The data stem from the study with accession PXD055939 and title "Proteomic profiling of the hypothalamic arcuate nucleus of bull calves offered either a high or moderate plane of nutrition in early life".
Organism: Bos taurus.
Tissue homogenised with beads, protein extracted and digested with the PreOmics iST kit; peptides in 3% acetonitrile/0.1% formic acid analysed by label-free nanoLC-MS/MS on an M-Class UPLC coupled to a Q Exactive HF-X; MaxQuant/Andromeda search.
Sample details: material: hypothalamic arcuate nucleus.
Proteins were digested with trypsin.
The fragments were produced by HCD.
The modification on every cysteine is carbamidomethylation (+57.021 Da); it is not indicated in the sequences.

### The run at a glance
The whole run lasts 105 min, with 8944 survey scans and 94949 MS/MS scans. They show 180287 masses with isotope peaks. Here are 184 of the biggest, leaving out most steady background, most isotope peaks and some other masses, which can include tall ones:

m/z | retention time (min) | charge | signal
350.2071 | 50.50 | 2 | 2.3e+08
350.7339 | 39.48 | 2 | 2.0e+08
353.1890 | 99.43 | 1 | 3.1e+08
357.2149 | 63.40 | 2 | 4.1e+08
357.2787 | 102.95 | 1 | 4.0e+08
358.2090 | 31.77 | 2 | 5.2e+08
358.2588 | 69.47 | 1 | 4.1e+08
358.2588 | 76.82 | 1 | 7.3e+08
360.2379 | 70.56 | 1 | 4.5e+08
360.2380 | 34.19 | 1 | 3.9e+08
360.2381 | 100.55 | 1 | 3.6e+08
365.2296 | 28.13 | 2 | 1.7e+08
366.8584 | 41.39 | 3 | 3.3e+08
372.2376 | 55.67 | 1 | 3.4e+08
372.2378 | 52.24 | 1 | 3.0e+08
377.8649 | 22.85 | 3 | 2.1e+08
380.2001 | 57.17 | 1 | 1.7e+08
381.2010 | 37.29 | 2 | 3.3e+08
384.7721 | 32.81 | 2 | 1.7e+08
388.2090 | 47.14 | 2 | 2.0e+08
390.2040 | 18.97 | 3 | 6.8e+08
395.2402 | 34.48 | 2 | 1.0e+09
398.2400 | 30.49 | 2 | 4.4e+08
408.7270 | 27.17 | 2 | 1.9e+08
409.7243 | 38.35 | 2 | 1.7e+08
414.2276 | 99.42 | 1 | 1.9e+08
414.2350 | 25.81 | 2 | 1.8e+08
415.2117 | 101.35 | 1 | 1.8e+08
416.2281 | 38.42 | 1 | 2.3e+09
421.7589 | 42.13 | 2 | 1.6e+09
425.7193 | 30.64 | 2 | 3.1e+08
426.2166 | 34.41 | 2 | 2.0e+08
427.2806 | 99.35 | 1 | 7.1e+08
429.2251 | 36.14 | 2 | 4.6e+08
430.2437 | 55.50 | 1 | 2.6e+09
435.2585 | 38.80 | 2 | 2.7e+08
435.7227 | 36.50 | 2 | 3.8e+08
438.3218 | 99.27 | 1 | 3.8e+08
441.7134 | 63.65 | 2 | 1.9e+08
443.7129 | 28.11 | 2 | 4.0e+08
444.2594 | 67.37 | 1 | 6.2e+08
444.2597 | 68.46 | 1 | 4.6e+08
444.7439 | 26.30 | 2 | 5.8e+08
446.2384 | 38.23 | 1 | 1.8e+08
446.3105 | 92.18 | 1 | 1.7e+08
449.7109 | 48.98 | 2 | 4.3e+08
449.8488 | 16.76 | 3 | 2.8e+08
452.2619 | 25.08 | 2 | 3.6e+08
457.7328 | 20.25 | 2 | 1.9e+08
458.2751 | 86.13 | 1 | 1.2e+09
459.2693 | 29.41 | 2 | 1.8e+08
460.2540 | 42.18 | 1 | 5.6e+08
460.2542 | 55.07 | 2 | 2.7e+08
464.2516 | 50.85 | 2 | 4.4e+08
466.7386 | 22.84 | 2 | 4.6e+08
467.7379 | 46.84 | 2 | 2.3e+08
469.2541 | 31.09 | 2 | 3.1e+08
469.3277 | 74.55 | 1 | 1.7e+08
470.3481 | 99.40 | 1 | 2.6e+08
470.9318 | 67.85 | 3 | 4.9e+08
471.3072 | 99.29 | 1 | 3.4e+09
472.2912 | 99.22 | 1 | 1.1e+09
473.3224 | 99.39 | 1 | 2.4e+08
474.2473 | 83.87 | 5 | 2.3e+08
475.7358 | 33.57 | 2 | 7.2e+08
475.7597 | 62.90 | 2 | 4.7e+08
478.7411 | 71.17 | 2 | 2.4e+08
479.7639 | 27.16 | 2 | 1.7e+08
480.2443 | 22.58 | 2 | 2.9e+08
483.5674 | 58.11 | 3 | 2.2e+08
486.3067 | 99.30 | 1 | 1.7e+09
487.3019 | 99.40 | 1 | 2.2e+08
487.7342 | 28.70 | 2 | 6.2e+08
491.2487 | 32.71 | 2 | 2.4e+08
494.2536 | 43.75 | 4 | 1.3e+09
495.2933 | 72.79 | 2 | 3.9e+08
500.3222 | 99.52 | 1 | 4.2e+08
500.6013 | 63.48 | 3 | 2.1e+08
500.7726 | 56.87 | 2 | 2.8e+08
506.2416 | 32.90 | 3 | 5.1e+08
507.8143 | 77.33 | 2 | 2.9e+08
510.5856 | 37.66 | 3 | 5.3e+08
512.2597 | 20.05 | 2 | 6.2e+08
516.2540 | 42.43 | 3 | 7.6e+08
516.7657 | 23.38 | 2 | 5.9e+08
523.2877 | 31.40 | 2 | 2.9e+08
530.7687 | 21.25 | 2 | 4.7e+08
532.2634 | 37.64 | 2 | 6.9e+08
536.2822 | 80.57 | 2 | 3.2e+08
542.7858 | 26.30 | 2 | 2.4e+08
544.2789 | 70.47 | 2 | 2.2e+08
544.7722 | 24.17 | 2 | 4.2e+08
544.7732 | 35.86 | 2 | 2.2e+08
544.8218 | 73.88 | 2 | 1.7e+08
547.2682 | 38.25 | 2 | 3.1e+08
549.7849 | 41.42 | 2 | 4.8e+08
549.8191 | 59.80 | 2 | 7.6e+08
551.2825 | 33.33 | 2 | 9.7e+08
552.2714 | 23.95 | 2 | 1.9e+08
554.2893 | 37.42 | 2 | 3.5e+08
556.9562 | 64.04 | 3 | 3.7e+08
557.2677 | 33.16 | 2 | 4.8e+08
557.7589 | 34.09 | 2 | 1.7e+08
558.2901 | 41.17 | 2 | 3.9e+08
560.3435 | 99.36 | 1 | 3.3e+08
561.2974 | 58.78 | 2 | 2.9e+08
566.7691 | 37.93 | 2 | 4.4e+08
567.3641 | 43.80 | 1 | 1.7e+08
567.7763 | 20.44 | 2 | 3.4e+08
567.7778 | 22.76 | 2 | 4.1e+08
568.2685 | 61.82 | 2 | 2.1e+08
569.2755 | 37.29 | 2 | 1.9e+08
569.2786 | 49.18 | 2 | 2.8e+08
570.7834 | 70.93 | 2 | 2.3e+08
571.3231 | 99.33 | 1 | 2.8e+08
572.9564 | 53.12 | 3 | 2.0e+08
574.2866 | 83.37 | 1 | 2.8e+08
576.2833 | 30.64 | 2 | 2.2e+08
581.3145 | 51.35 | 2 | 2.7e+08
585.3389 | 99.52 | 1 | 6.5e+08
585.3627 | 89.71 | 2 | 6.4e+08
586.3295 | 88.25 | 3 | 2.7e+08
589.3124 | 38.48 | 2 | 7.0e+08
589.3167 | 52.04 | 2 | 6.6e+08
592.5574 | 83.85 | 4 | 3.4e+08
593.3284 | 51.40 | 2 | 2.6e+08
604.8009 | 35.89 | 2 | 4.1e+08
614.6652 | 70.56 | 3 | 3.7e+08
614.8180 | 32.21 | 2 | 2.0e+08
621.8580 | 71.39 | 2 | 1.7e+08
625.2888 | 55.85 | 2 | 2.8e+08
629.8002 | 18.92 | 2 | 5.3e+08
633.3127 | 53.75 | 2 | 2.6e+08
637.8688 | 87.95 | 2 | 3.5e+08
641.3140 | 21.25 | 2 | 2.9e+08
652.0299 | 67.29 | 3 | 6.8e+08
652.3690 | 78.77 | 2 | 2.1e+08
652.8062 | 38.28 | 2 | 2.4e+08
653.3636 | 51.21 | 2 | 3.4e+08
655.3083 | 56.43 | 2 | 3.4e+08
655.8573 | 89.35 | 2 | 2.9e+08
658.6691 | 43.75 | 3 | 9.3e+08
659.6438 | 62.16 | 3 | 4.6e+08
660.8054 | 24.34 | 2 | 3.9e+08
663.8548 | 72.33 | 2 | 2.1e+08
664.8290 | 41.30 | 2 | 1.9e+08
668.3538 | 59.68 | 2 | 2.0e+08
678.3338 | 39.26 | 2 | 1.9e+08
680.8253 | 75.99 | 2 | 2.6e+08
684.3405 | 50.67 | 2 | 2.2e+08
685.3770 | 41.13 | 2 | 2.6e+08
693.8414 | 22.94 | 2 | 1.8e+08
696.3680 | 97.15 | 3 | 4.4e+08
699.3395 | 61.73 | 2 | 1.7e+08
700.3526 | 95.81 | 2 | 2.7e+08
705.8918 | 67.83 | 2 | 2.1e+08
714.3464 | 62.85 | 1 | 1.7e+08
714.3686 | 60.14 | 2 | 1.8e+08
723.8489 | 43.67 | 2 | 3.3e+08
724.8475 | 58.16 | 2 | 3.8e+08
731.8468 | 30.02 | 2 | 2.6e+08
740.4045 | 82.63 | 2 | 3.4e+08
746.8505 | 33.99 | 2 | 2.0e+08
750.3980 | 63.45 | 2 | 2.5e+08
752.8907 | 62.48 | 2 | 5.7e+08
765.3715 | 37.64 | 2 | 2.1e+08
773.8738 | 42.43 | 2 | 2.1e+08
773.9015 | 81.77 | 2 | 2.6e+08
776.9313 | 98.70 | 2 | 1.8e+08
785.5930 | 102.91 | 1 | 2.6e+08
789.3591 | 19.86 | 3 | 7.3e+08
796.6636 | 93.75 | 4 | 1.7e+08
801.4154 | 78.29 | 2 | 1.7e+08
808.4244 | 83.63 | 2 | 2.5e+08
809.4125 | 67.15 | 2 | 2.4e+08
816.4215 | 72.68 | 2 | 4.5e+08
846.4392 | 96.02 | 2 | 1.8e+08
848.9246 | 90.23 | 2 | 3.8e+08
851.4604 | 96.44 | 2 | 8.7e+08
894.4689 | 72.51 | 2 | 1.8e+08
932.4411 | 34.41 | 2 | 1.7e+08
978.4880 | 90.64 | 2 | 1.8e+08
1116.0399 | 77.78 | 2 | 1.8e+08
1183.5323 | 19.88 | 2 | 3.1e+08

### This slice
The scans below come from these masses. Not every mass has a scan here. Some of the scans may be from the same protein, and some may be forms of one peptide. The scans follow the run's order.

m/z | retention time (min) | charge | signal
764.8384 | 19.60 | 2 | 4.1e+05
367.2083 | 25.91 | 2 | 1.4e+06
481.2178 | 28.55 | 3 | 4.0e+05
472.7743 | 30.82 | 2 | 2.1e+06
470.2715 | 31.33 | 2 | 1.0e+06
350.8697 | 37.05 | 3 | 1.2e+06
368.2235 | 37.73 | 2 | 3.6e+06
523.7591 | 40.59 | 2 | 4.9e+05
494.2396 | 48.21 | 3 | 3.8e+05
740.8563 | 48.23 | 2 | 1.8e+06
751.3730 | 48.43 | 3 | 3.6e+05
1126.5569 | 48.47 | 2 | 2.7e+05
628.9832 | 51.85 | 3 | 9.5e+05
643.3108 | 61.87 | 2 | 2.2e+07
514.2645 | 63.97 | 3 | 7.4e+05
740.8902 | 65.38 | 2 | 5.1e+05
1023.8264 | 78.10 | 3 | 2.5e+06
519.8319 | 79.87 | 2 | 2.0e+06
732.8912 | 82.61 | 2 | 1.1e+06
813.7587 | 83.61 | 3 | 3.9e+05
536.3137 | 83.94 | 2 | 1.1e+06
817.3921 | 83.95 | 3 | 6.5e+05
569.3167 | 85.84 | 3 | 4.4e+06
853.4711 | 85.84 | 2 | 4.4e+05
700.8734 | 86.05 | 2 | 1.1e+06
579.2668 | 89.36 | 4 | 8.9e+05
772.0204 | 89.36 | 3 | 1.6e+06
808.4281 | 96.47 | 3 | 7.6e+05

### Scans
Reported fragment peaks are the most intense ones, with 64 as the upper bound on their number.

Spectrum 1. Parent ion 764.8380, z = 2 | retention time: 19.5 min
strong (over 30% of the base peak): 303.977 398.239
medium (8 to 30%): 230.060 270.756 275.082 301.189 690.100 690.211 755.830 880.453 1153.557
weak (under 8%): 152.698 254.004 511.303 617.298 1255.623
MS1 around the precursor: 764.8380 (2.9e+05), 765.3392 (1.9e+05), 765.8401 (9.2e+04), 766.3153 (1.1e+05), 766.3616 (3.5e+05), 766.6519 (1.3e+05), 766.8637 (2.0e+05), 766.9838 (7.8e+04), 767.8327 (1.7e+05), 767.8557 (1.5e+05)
Possible peptides:
- CNTGSEGPEAQPPGK (confidence 0.90)
Matched peaks:
398.239,y4
880.453,y9
301.189,y3
1153.557,y12
275.082,b2
755.830,precursor-18^2+

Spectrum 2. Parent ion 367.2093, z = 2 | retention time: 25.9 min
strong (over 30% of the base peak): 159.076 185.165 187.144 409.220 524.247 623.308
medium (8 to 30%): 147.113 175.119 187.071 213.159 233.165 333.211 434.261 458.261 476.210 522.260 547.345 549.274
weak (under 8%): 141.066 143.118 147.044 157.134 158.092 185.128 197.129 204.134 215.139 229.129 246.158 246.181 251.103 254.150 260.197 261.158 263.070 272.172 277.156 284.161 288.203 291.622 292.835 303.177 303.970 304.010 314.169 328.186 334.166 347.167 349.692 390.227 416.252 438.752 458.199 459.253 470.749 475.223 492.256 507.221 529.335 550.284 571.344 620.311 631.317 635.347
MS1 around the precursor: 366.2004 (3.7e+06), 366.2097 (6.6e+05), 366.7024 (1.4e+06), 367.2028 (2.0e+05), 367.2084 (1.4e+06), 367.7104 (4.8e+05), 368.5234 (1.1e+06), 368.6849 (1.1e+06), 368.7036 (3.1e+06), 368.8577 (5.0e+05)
Possible peptides:
- DALTSVK (confidence 0.99)
Matched peaks:
159.076,a2
547.345,y5
434.261,y4
147.113,y1
187.071,b2
333.211,y3
246.181,y2
529.335,y5-18
416.252,y4-18

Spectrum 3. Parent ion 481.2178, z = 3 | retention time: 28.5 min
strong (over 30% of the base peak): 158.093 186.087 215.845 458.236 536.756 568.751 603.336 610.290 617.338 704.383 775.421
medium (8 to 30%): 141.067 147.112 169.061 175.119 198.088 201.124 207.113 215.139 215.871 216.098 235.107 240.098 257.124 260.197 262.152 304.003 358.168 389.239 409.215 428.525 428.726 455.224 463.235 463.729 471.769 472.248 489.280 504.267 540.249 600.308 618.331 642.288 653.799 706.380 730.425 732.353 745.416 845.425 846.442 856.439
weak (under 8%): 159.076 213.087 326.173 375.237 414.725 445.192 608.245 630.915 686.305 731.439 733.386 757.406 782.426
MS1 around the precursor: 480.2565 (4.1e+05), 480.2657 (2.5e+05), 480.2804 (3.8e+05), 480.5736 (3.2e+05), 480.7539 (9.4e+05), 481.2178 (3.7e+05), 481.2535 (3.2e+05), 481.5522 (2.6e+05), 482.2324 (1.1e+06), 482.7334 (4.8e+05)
Possible peptides:
- ASFGM(+15.99)DEEERVR (confidence 0.90)
Matched peaks:
158.093,y1-17
568.751,y9^2+
536.756,y9-64^2+
610.290,y10-64^2+
141.067,b2-18
175.119,y1
642.288,y10^2+
428.525,y10^3+
409.215,y6^2+
540.249,y8^2+
159.076,b2

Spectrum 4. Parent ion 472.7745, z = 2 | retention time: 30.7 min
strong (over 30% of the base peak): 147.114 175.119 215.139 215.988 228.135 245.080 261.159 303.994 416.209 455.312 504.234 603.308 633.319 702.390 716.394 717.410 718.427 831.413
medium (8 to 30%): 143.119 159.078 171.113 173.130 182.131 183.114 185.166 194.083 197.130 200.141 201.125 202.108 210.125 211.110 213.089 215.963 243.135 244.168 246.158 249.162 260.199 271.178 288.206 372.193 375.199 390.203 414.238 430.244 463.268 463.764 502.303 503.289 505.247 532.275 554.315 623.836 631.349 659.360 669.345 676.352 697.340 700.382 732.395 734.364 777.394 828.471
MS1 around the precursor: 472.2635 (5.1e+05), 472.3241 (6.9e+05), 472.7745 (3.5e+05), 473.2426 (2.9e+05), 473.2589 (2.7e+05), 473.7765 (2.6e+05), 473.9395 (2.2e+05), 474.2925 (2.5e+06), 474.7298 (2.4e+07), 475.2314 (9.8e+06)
Possible peptides:
- VQTLIENK (confidence 0.99)
Matched peaks:
717.410,y6
228.135,b2
261.159,y2
147.114,y1
503.289,y4
372.193,y3-18
200.141,a2
211.110,b2-17
390.203,y3
414.238,y7-18^2+
210.125,b2-18

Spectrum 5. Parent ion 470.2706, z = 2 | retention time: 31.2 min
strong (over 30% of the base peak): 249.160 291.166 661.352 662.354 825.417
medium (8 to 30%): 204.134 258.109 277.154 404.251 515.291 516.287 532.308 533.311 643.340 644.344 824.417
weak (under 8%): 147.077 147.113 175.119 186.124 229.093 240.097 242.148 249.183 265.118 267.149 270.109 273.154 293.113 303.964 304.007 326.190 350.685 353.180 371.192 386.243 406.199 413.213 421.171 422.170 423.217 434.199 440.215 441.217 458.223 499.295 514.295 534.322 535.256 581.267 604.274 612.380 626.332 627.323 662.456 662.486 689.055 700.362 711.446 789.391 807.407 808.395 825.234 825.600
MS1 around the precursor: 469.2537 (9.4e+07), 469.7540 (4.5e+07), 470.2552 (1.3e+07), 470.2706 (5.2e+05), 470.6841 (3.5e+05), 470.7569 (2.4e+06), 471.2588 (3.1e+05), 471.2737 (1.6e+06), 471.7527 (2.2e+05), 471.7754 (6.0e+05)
Possible peptides: no reliable match
A peptide near this m/z would explain some peaks: LYEQLSGK [z=2] - y1 147.113, y2 204.134, b2 277.154, y3 291.166, y4 404.251, b3 406.199, y5 532.308, y6 661.352, y7 824.417

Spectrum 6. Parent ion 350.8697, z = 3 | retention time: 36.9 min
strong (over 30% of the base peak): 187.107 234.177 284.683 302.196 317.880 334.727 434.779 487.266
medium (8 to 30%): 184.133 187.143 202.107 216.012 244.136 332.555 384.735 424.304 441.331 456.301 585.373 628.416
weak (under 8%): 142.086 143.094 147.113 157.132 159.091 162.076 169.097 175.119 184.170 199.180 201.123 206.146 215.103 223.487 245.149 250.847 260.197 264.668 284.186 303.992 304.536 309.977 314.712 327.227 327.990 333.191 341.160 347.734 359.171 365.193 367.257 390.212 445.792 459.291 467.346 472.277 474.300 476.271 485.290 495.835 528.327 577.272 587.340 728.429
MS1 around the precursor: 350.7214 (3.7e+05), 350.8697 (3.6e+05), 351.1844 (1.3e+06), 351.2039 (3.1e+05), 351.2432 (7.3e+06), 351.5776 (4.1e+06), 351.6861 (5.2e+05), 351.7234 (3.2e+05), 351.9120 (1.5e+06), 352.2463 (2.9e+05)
Possible peptides:
- TLLNHPDIK (confidence 0.90)
Matched peaks:
187.143,a2
260.197,y2
147.113,y1
472.277,y4

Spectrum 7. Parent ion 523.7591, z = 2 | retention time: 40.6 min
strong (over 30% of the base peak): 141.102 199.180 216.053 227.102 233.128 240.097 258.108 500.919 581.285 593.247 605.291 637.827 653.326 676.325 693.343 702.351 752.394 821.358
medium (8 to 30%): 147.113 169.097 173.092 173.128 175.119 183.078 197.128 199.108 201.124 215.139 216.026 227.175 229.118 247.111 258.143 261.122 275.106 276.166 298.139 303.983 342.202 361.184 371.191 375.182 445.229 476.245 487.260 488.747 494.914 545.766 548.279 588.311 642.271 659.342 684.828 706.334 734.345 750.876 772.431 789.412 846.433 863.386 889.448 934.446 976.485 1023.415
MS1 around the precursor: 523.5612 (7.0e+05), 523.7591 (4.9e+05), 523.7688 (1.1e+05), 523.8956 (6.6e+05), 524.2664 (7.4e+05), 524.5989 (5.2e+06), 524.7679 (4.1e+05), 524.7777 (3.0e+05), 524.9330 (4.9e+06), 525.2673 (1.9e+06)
Possible peptides:
- (+42.01)-ASGLAEAETR (confidence 0.99)
Matched peaks:
676.325,y6
240.097,b3-18
258.108,b3
605.291,y5
175.119,y1
476.245,y4
276.166,y2
846.433,y8
789.412,y7
371.191,b4
183.078,b2-18
173.092,a2
Looks chimeric with: APEIANSHVEYSVR [z=3] - b2 169.097, b3 298.139, y5 653.326, y6 752.394, y7 889.448, y8 976.485

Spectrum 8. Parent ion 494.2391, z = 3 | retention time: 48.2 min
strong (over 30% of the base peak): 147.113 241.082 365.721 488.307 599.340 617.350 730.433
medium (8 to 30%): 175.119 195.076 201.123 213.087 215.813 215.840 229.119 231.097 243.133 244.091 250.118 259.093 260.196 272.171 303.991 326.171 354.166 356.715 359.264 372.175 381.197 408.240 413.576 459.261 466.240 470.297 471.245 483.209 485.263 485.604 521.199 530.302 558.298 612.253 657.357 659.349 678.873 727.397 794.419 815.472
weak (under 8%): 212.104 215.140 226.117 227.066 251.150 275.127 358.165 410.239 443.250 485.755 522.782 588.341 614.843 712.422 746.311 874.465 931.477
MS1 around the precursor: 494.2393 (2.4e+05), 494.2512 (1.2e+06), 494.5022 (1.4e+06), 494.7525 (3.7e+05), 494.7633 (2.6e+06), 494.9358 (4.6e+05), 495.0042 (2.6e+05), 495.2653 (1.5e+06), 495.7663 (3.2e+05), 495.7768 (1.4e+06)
Possible peptides:
- QNYSTEVEAAVNR (confidence 0.90)
Matched peaks:
659.349,y6
530.302,y5
459.261,y4
175.119,y1
485.755,y9-18^2+
Looks chimeric with: DQNYPGAIAIHHPNVAEK [z=4] - y1 147.113, b2 244.091, b4 521.199, y6 657.357, b7 746.311, y7 794.419, y8 931.477

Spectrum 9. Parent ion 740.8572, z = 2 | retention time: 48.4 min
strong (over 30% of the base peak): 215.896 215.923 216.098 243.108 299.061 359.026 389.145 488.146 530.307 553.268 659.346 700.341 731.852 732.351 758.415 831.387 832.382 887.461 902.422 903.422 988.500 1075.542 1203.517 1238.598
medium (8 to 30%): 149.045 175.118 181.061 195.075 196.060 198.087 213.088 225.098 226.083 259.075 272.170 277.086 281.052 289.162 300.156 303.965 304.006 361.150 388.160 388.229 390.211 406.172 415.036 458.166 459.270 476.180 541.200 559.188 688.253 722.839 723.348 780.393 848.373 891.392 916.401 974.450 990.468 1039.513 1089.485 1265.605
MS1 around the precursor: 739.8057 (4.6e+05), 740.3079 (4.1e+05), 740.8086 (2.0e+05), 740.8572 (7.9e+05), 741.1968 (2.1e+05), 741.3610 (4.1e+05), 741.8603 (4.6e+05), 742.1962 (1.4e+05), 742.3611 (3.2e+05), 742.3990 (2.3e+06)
The same neutral mass as scan 8, in a different charge state and at about the same time. The peaks in common include scan 8's y1, y4, y5 and y6.
Possible peptides:
- QNYSTEVEAAVNR (confidence 0.99)
Matched peaks:
732.351,precursor-18^2+ 13C
731.852,precursor-18^2+
1075.542,y10
659.346,y6
887.461,y8
988.500,y9
758.415,y7
530.307,y5
243.108,b2
1238.598,y11
389.145,b3-17
225.098,b2-18
289.162,y2
226.083,b2-17
175.118,y1
459.270,y4
388.229,y3
388.160,b3-18
476.180,b4-17
300.156,internal VEA
406.172,b3
Looks chimeric with: EM(+15.99)NDAAMFYTNR [z=2] - b2 277.086, y3 390.211, y5 700.341, y6 831.387, y7 902.422

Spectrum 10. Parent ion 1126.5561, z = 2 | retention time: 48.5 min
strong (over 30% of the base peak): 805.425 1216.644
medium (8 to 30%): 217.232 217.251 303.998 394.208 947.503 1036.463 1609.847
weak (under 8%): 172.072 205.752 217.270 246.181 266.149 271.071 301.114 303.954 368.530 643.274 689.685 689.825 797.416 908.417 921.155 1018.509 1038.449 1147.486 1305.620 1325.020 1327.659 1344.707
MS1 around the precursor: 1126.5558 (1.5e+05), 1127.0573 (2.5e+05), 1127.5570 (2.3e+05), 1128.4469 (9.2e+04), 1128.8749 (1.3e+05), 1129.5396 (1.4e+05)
Possible peptides:
- GNELGGDPPAQPTAPSTTSEVVK (confidence 0.90)
Matched peaks:
805.425,y16^2+
1216.644,y12
1036.463,b11
947.503,y9
1609.847,y16
394.208,internal PPAQ
1327.659,y13-17
301.114,b3
908.417,b10
1305.620,b14
643.274,b7
266.149,internal PPA
1344.707,y13
246.181,y2
172.072,b2

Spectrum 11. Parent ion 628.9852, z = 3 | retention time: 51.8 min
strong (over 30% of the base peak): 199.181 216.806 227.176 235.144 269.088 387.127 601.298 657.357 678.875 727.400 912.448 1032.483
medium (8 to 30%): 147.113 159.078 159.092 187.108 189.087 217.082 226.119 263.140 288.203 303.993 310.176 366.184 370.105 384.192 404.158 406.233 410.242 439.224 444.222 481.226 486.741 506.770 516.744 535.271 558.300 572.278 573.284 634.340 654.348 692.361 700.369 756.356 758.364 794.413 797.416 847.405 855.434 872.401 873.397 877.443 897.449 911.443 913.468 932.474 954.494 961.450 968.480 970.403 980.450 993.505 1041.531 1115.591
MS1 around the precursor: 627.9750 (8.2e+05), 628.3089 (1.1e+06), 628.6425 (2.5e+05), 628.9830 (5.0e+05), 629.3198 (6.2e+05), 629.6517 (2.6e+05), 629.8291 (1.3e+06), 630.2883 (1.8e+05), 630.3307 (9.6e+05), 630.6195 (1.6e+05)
Possible peptides: not identified
A peptide near this m/z would explain some peaks: TRADQWNVNYVETSAK [z=3] - y1 147.113, y4 406.233, b4 444.222, y5 535.271, b5 572.278, y6 634.340, b7 872.401, y8 911.443

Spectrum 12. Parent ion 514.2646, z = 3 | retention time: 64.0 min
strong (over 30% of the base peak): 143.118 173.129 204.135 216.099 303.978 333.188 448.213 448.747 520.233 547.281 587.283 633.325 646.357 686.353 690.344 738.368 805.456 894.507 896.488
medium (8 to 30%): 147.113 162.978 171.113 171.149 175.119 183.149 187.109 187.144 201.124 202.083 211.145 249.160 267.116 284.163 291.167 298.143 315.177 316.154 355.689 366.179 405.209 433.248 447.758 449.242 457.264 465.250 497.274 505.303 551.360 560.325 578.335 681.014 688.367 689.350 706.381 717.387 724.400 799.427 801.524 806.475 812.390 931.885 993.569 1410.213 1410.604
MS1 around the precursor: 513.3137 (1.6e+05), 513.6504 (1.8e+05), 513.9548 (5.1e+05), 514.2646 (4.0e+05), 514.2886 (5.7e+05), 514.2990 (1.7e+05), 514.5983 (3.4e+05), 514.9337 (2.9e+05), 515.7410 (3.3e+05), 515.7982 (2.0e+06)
Possible peptides:
- EVHVLCLGLDNSGK (confidence 0.99)
Matched peaks:
690.344,y7
520.233,y5
204.135,y2
633.325,y6
738.368,b6
147.113,y1
578.335,b5
560.325,b5-18
201.124,a2
187.109,y2-17
706.381,y13^2+
291.167,y3
465.250,b4
366.179,b3
405.209,y4
Looks chimeric with: SLVHTVSVAVVDGTR [z=3] - y1 175.119, y3 333.188, y6 646.357, b7 724.400, b9 894.507

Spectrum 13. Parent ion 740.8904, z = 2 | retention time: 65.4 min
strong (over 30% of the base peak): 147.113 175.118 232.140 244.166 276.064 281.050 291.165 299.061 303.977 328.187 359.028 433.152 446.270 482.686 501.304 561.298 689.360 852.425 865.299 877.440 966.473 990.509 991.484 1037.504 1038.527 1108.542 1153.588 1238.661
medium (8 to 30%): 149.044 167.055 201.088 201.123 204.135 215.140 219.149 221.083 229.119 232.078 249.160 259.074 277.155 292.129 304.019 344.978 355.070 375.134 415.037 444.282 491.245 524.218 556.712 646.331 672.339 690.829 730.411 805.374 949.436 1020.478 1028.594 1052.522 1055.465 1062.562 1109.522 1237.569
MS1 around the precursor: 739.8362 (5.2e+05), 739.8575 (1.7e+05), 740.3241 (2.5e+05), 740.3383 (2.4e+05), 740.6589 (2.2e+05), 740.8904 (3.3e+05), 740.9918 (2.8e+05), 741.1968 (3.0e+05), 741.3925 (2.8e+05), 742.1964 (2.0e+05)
Possible peptides:
- VDIYIM(+15.99)TQPLSGK (confidence 0.99)
Matched peaks:
852.425,b7
501.304,y5
877.440,y8
328.187,b3
1153.588,y10
147.113,y1
291.165,y3
204.135,y2
730.411,y7
491.245,b4

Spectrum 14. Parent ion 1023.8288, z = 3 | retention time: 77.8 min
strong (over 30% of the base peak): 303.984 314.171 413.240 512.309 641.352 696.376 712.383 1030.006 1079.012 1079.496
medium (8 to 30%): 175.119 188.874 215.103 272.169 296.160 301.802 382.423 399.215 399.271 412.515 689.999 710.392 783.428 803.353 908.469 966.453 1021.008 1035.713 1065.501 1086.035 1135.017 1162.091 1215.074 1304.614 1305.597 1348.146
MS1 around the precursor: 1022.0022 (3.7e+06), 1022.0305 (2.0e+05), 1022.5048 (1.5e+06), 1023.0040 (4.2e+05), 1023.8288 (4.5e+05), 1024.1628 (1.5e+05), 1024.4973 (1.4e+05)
Possible peptides: unidentified

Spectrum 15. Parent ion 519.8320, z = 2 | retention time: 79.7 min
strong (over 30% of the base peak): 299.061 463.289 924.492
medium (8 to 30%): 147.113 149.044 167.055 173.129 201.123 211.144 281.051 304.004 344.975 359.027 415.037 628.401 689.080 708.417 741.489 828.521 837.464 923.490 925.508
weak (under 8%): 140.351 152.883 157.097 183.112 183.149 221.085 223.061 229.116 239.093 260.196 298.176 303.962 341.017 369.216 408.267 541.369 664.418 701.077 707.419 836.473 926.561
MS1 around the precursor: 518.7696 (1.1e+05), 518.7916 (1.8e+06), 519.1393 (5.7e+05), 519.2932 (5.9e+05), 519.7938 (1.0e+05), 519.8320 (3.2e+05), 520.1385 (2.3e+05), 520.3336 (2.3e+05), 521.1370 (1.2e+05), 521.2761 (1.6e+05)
Possible peptides:
- LPSLSPLAIK (confidence 0.99)
Matched peaks:
463.289,y9^2+
828.521,y8
628.401,y6
147.113,y1
741.489,y7
708.417,b7
211.144,b2
183.149,a2
298.176,b3
541.369,y5
260.196,y2

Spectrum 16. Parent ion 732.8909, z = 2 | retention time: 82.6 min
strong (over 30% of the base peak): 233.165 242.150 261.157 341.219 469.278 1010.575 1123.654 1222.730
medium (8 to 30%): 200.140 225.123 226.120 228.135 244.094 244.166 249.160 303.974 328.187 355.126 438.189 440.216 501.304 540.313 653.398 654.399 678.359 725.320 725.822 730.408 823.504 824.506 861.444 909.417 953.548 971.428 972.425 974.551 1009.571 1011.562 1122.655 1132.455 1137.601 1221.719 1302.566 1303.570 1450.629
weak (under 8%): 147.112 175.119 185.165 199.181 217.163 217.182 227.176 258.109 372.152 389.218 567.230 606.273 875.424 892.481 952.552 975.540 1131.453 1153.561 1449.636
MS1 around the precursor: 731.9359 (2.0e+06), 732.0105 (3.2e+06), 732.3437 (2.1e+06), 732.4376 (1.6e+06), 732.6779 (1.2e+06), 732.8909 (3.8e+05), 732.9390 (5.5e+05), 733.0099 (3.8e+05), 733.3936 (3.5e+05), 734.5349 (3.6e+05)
Against scan 13, this peptide measures about 16.00 Da lighter. Shared peaks include scan 13's b3, y1, y5 and y7. Shifted by that mass: scan 13's y8 to 861.444, y10 to 1137.601.
Possible peptides:
- VDIYIMTQPLSGK (confidence 0.90)
Matched peaks:
501.304,y5
861.444,y8
974.551,y9
328.187,b3
730.408,y7
1137.601,y10
147.112,y1
Looks chimeric with: LQVLGEGLLAPQPK [z=2] - b2 242.150, y2 244.166, b3 341.219, y4 469.278, y5 540.313, y6 653.398, y8 823.504, y9 952.552, y10 1009.571, y11 1122.655, y12 1221.719

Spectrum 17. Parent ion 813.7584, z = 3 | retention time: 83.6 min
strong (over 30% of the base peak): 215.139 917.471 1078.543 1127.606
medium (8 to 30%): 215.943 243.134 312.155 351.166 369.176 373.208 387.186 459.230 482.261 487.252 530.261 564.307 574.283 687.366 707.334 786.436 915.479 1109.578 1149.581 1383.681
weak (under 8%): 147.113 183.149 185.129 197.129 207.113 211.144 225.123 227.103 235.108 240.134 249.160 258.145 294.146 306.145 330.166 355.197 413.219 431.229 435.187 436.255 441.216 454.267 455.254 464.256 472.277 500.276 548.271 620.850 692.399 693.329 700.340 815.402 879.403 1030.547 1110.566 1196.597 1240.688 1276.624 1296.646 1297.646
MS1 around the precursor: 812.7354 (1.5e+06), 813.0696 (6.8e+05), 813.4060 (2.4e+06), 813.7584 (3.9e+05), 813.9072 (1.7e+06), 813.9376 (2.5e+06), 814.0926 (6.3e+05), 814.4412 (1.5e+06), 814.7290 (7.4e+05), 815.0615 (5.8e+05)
Possible peptides:
- IAALQSAGVVVSM(+15.99)SPAQLGTTMYK (confidence 0.90)
Matched peaks:
1109.578,y10
707.334,y13-17^2+
441.216,y3
1196.597,y11
147.113,y1
700.340,y6
185.129,b2
Looks chimeric with: EISFAYEVLSNPEK [z=2] - b2 243.134, b3 330.166, y3 373.208, y4 487.252, b5 548.271, y5 574.283, y6 687.366, y7 786.436, y8 915.479, y9 1078.543, y10 1149.581, y11 1296.646, y12 1383.681

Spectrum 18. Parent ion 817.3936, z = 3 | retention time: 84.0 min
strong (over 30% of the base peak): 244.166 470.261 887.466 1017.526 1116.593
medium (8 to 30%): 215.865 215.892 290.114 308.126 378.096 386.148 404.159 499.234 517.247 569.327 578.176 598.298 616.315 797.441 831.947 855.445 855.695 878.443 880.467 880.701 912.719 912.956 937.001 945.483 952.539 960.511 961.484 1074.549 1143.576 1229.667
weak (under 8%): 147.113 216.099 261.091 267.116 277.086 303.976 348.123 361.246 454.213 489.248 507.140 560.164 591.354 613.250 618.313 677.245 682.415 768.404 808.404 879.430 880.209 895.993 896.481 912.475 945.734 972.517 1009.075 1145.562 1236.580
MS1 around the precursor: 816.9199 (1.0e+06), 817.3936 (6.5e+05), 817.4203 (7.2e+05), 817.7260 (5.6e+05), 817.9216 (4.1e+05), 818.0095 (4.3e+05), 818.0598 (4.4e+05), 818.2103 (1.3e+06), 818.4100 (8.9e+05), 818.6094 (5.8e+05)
Possible peptides:
- DDM(+15.99)EAVPGYLSLHQTADVMTLK (confidence 0.90)
Matched peaks:
887.466,y16^2+
937.001,y17^2+
578.176,b5
378.096,b3
1143.576,y10
507.140,b4
147.113,y1
677.245,b6
972.517,y18^2+
348.123,internal M(+15.99)EA
560.164,b5-18
613.250,b6-64
361.246,y3
591.354,y5
Looks chimeric with: GMNTLVGYDLVPEPK [z=2] - y2 244.166, b4 404.159, y4 470.261, b5 517.247, y5 569.327, b6 616.315, y6 682.415, y7 797.441, y9 1017.526, y10 1116.593

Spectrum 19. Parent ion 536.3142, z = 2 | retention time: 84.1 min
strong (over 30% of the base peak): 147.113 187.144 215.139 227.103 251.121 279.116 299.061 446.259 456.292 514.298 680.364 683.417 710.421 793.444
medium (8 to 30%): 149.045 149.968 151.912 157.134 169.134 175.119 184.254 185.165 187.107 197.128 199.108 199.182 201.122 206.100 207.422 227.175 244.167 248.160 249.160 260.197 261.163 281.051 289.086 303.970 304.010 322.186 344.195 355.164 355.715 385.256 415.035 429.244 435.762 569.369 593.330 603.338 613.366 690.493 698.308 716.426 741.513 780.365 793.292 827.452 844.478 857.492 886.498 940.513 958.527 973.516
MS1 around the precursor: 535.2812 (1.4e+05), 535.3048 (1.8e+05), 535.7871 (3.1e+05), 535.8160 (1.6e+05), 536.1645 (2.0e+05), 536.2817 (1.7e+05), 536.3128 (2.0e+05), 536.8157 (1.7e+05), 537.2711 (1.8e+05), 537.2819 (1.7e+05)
Possible peptides:
- LTFPVPLER (confidence 0.99)
Matched peaks:
710.421,y6
514.298,y4
187.144,a2
215.139,b2
197.128,b2-18
344.195,b3-18
940.513,y8-18
857.492,y7
355.715,y6^2+
175.119,y1
613.366,y5
429.244,y7^2+
958.527,y8
Looks chimeric with: MFLSFPTTK [z=2] - y1 147.113, y2 248.160, b2 279.116, y4 446.259, y5 593.330, y6 680.364, y7 793.444

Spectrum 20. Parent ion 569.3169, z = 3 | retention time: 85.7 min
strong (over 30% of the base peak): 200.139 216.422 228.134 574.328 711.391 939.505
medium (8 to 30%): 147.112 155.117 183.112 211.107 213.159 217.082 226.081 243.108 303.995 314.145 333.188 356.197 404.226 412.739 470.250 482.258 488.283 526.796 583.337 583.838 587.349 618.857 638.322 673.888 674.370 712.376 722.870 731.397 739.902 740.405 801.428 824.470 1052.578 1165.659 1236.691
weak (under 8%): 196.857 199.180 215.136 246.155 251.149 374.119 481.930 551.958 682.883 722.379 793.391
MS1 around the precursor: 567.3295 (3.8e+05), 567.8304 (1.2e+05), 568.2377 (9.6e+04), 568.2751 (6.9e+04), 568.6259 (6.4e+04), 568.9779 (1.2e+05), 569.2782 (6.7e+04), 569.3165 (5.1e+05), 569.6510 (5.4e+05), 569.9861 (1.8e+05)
Possible peptides:
- NLNQALLDLHGLASAR (confidence 0.99)
Matched peaks:
200.139,a2
574.328,y6
711.391,y7
228.134,b2
939.505,y9
740.405,y14^2+ 13C
243.108,internal NQ
583.838,y11^2+ 13C
739.902,y14^2+
314.145,internal NQA
583.337,y11^2+
356.197,y7^2+
618.857,y12^2+
824.470,y8
1052.578,y10
674.370,y13-17^2+
526.796,y10^2+
412.739,y8^2+
731.397,y14-17^2+
1236.691,y12
470.250,y9^2+
1165.659,y11
404.226,y4
333.188,y3
211.107,b2-17
673.888,y13-18^2+
246.155,y2
251.149,internal LH
722.379,b14-17^2+
682.883,y13^2+

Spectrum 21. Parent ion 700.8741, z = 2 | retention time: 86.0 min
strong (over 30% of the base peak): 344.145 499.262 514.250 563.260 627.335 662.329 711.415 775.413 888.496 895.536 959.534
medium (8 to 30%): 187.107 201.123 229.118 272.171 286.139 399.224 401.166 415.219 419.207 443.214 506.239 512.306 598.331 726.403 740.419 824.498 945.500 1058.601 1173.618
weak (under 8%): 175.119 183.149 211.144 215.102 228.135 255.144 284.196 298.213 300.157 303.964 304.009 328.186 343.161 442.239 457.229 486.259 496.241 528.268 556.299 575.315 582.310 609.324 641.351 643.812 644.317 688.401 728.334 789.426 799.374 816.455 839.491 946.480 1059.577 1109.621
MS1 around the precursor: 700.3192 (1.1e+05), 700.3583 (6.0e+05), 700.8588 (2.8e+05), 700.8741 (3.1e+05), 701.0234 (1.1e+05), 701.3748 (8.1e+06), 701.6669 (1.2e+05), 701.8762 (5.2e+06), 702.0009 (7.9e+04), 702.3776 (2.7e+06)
Possible peptides:
- VQDLEQLIESAR (confidence 0.90)
Matched peaks:
1173.618,y10
945.500,y8
343.161,b3
228.135,b2
816.455,y7
688.401,y6
575.315,y5
175.119,y1

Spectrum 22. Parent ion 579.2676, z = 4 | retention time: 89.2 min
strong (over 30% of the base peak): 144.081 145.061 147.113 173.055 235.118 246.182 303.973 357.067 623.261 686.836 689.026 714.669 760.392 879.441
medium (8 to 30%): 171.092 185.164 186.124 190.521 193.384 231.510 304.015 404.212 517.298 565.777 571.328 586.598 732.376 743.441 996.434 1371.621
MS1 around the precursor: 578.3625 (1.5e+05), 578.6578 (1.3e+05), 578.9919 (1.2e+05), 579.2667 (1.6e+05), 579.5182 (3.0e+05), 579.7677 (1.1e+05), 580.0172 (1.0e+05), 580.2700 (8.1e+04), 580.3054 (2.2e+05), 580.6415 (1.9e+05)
Possible peptides:
- GDPHICDFLENHFLDEEVK (confidence 0.90)
Matched peaks:
246.182,y2
173.055,b2
686.836,y11^2+
623.261,internal PHICD
879.441,y7
145.061,a2
714.669,y17^3+
147.113,y1
732.376,y6
565.777,y9^2+

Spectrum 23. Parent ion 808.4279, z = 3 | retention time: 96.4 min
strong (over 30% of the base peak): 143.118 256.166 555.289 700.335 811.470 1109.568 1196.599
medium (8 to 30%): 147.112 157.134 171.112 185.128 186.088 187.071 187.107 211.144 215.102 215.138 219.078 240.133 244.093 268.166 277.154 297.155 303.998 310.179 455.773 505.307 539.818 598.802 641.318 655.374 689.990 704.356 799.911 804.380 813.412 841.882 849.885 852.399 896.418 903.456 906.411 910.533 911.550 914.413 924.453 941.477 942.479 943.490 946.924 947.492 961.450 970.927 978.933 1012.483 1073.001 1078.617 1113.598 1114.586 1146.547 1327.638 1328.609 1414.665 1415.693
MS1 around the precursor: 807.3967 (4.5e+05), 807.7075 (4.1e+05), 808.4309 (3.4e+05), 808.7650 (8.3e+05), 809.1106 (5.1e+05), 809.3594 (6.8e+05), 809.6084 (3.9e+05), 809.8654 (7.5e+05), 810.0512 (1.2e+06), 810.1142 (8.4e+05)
Against scan 17, the neutral mass is about 15.99 Da lighter. Shared peaks include scan 17's b2, y1, y6, y10 and y11.
Possible peptides:
- IAALQSAGVVVSMSPAQLGTTMYK (confidence 0.99)
Matched peaks:
1109.568,y10
1196.599,y11
811.470,b9
700.335,y6
256.166,b3
143.118,internal LG-28
555.289,y10^2+
910.533,b10
147.112,y1
185.128,b2
1414.665,y13
297.155,internal PAQ
813.412,y7
598.802,y11^2+
187.107,internal VS
171.112,internal LG
1078.617,b12-18
157.134,a2
942.479,y8 13C
941.477,y8
310.179,y2
1327.638,y12
219.078,internal SM
655.374,b7
924.453,y8-17

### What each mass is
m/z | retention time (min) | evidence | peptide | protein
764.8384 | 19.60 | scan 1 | CNTGSEGPEAQPPGK | PITPNM1
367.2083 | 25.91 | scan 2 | DALTSVK | ARL6
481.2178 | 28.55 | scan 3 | ASFGM(+15.99)DEEERVR | CHCHD6
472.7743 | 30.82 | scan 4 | VQTLIENK | SGSM1
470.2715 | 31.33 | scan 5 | unlabelled | -
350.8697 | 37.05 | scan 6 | TLLNHPDIK | ARL6
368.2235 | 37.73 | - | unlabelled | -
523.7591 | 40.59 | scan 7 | (+42.01)-ASGLAEAETR | SGSM1
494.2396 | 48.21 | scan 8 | QNYSTEVEAAVNR | FTL
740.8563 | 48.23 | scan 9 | QNYSTEVEAAVNR | FTL
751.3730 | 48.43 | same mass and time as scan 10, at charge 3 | GNELGGDPPAQPTAPSTTSEVVK | PITPNM1
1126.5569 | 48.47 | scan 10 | GNELGGDPPAQPTAPSTTSEVVK | PITPNM1
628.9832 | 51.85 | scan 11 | unlabelled | -
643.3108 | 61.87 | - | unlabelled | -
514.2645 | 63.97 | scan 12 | EVHVLCLGLDNSGK | ARL6
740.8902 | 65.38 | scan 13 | VDIYIM(+15.99)TQPLSGK | PITPNM1
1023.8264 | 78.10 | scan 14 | unlabelled | -
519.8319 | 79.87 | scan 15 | LPSLSPLAIK | SGSM1
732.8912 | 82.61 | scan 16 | VDIYIMTQPLSGK | PITPNM1
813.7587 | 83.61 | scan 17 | IAALQSAGVVVSM(+15.99)SPAQLGTTMYK | SUCLG1
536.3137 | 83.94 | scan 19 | LTFPVPLER | PITPNM1
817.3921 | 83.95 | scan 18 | DDM(+15.99)EAVPGYLSLHQTADVMTLK | SGSM1
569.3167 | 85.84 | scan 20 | NLNQALLDLHGLASAR | FTL
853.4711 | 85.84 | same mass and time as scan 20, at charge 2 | NLNQALLDLHGLASAR | FTL
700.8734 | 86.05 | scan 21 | VQDLEQLIESAR | SGSM1
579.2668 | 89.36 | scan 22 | GDPHICDFLENHFLDEEVK | FTL
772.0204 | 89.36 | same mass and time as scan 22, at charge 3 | GDPHICDFLENHFLDEEVK | FTL
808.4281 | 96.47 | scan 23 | IAALQSAGVVVSMSPAQLGTTMYK | SUCLG1

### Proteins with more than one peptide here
- Scans 1, 10, 13, 16 and 19: 4 peptides of Phosphatidylinositol transfer protein membrane associated 1 (PITPNM1, A0AAA9TJJ3). These scans cover residues 259-273, 807-829, 982-994 and 1009-1017 of its 1272 residues.
- Scans 2, 6 and 12: 3 peptides of ADP-ribosylation factor-like protein 6 (ARL6, Q0IIM2). These scans cover residues 17-30, 111-119 and 136-142 of its 186 residues.
- Scans 4, 7, 15, 18 and 21: 5 peptides of Small G protein signaling modulator 1 (SGSM1, A0A3Q1MVQ9). These scans cover residues 2-11, 91-102, 118-127, 269-290 and 1142-1149 of its 1149 residues.
- Scans 8, 9, 20 and 22: 3 peptides of Ferritin light chain (FTL, O46415). These scans cover residues 7-19 and 106-140 of its 175 residues.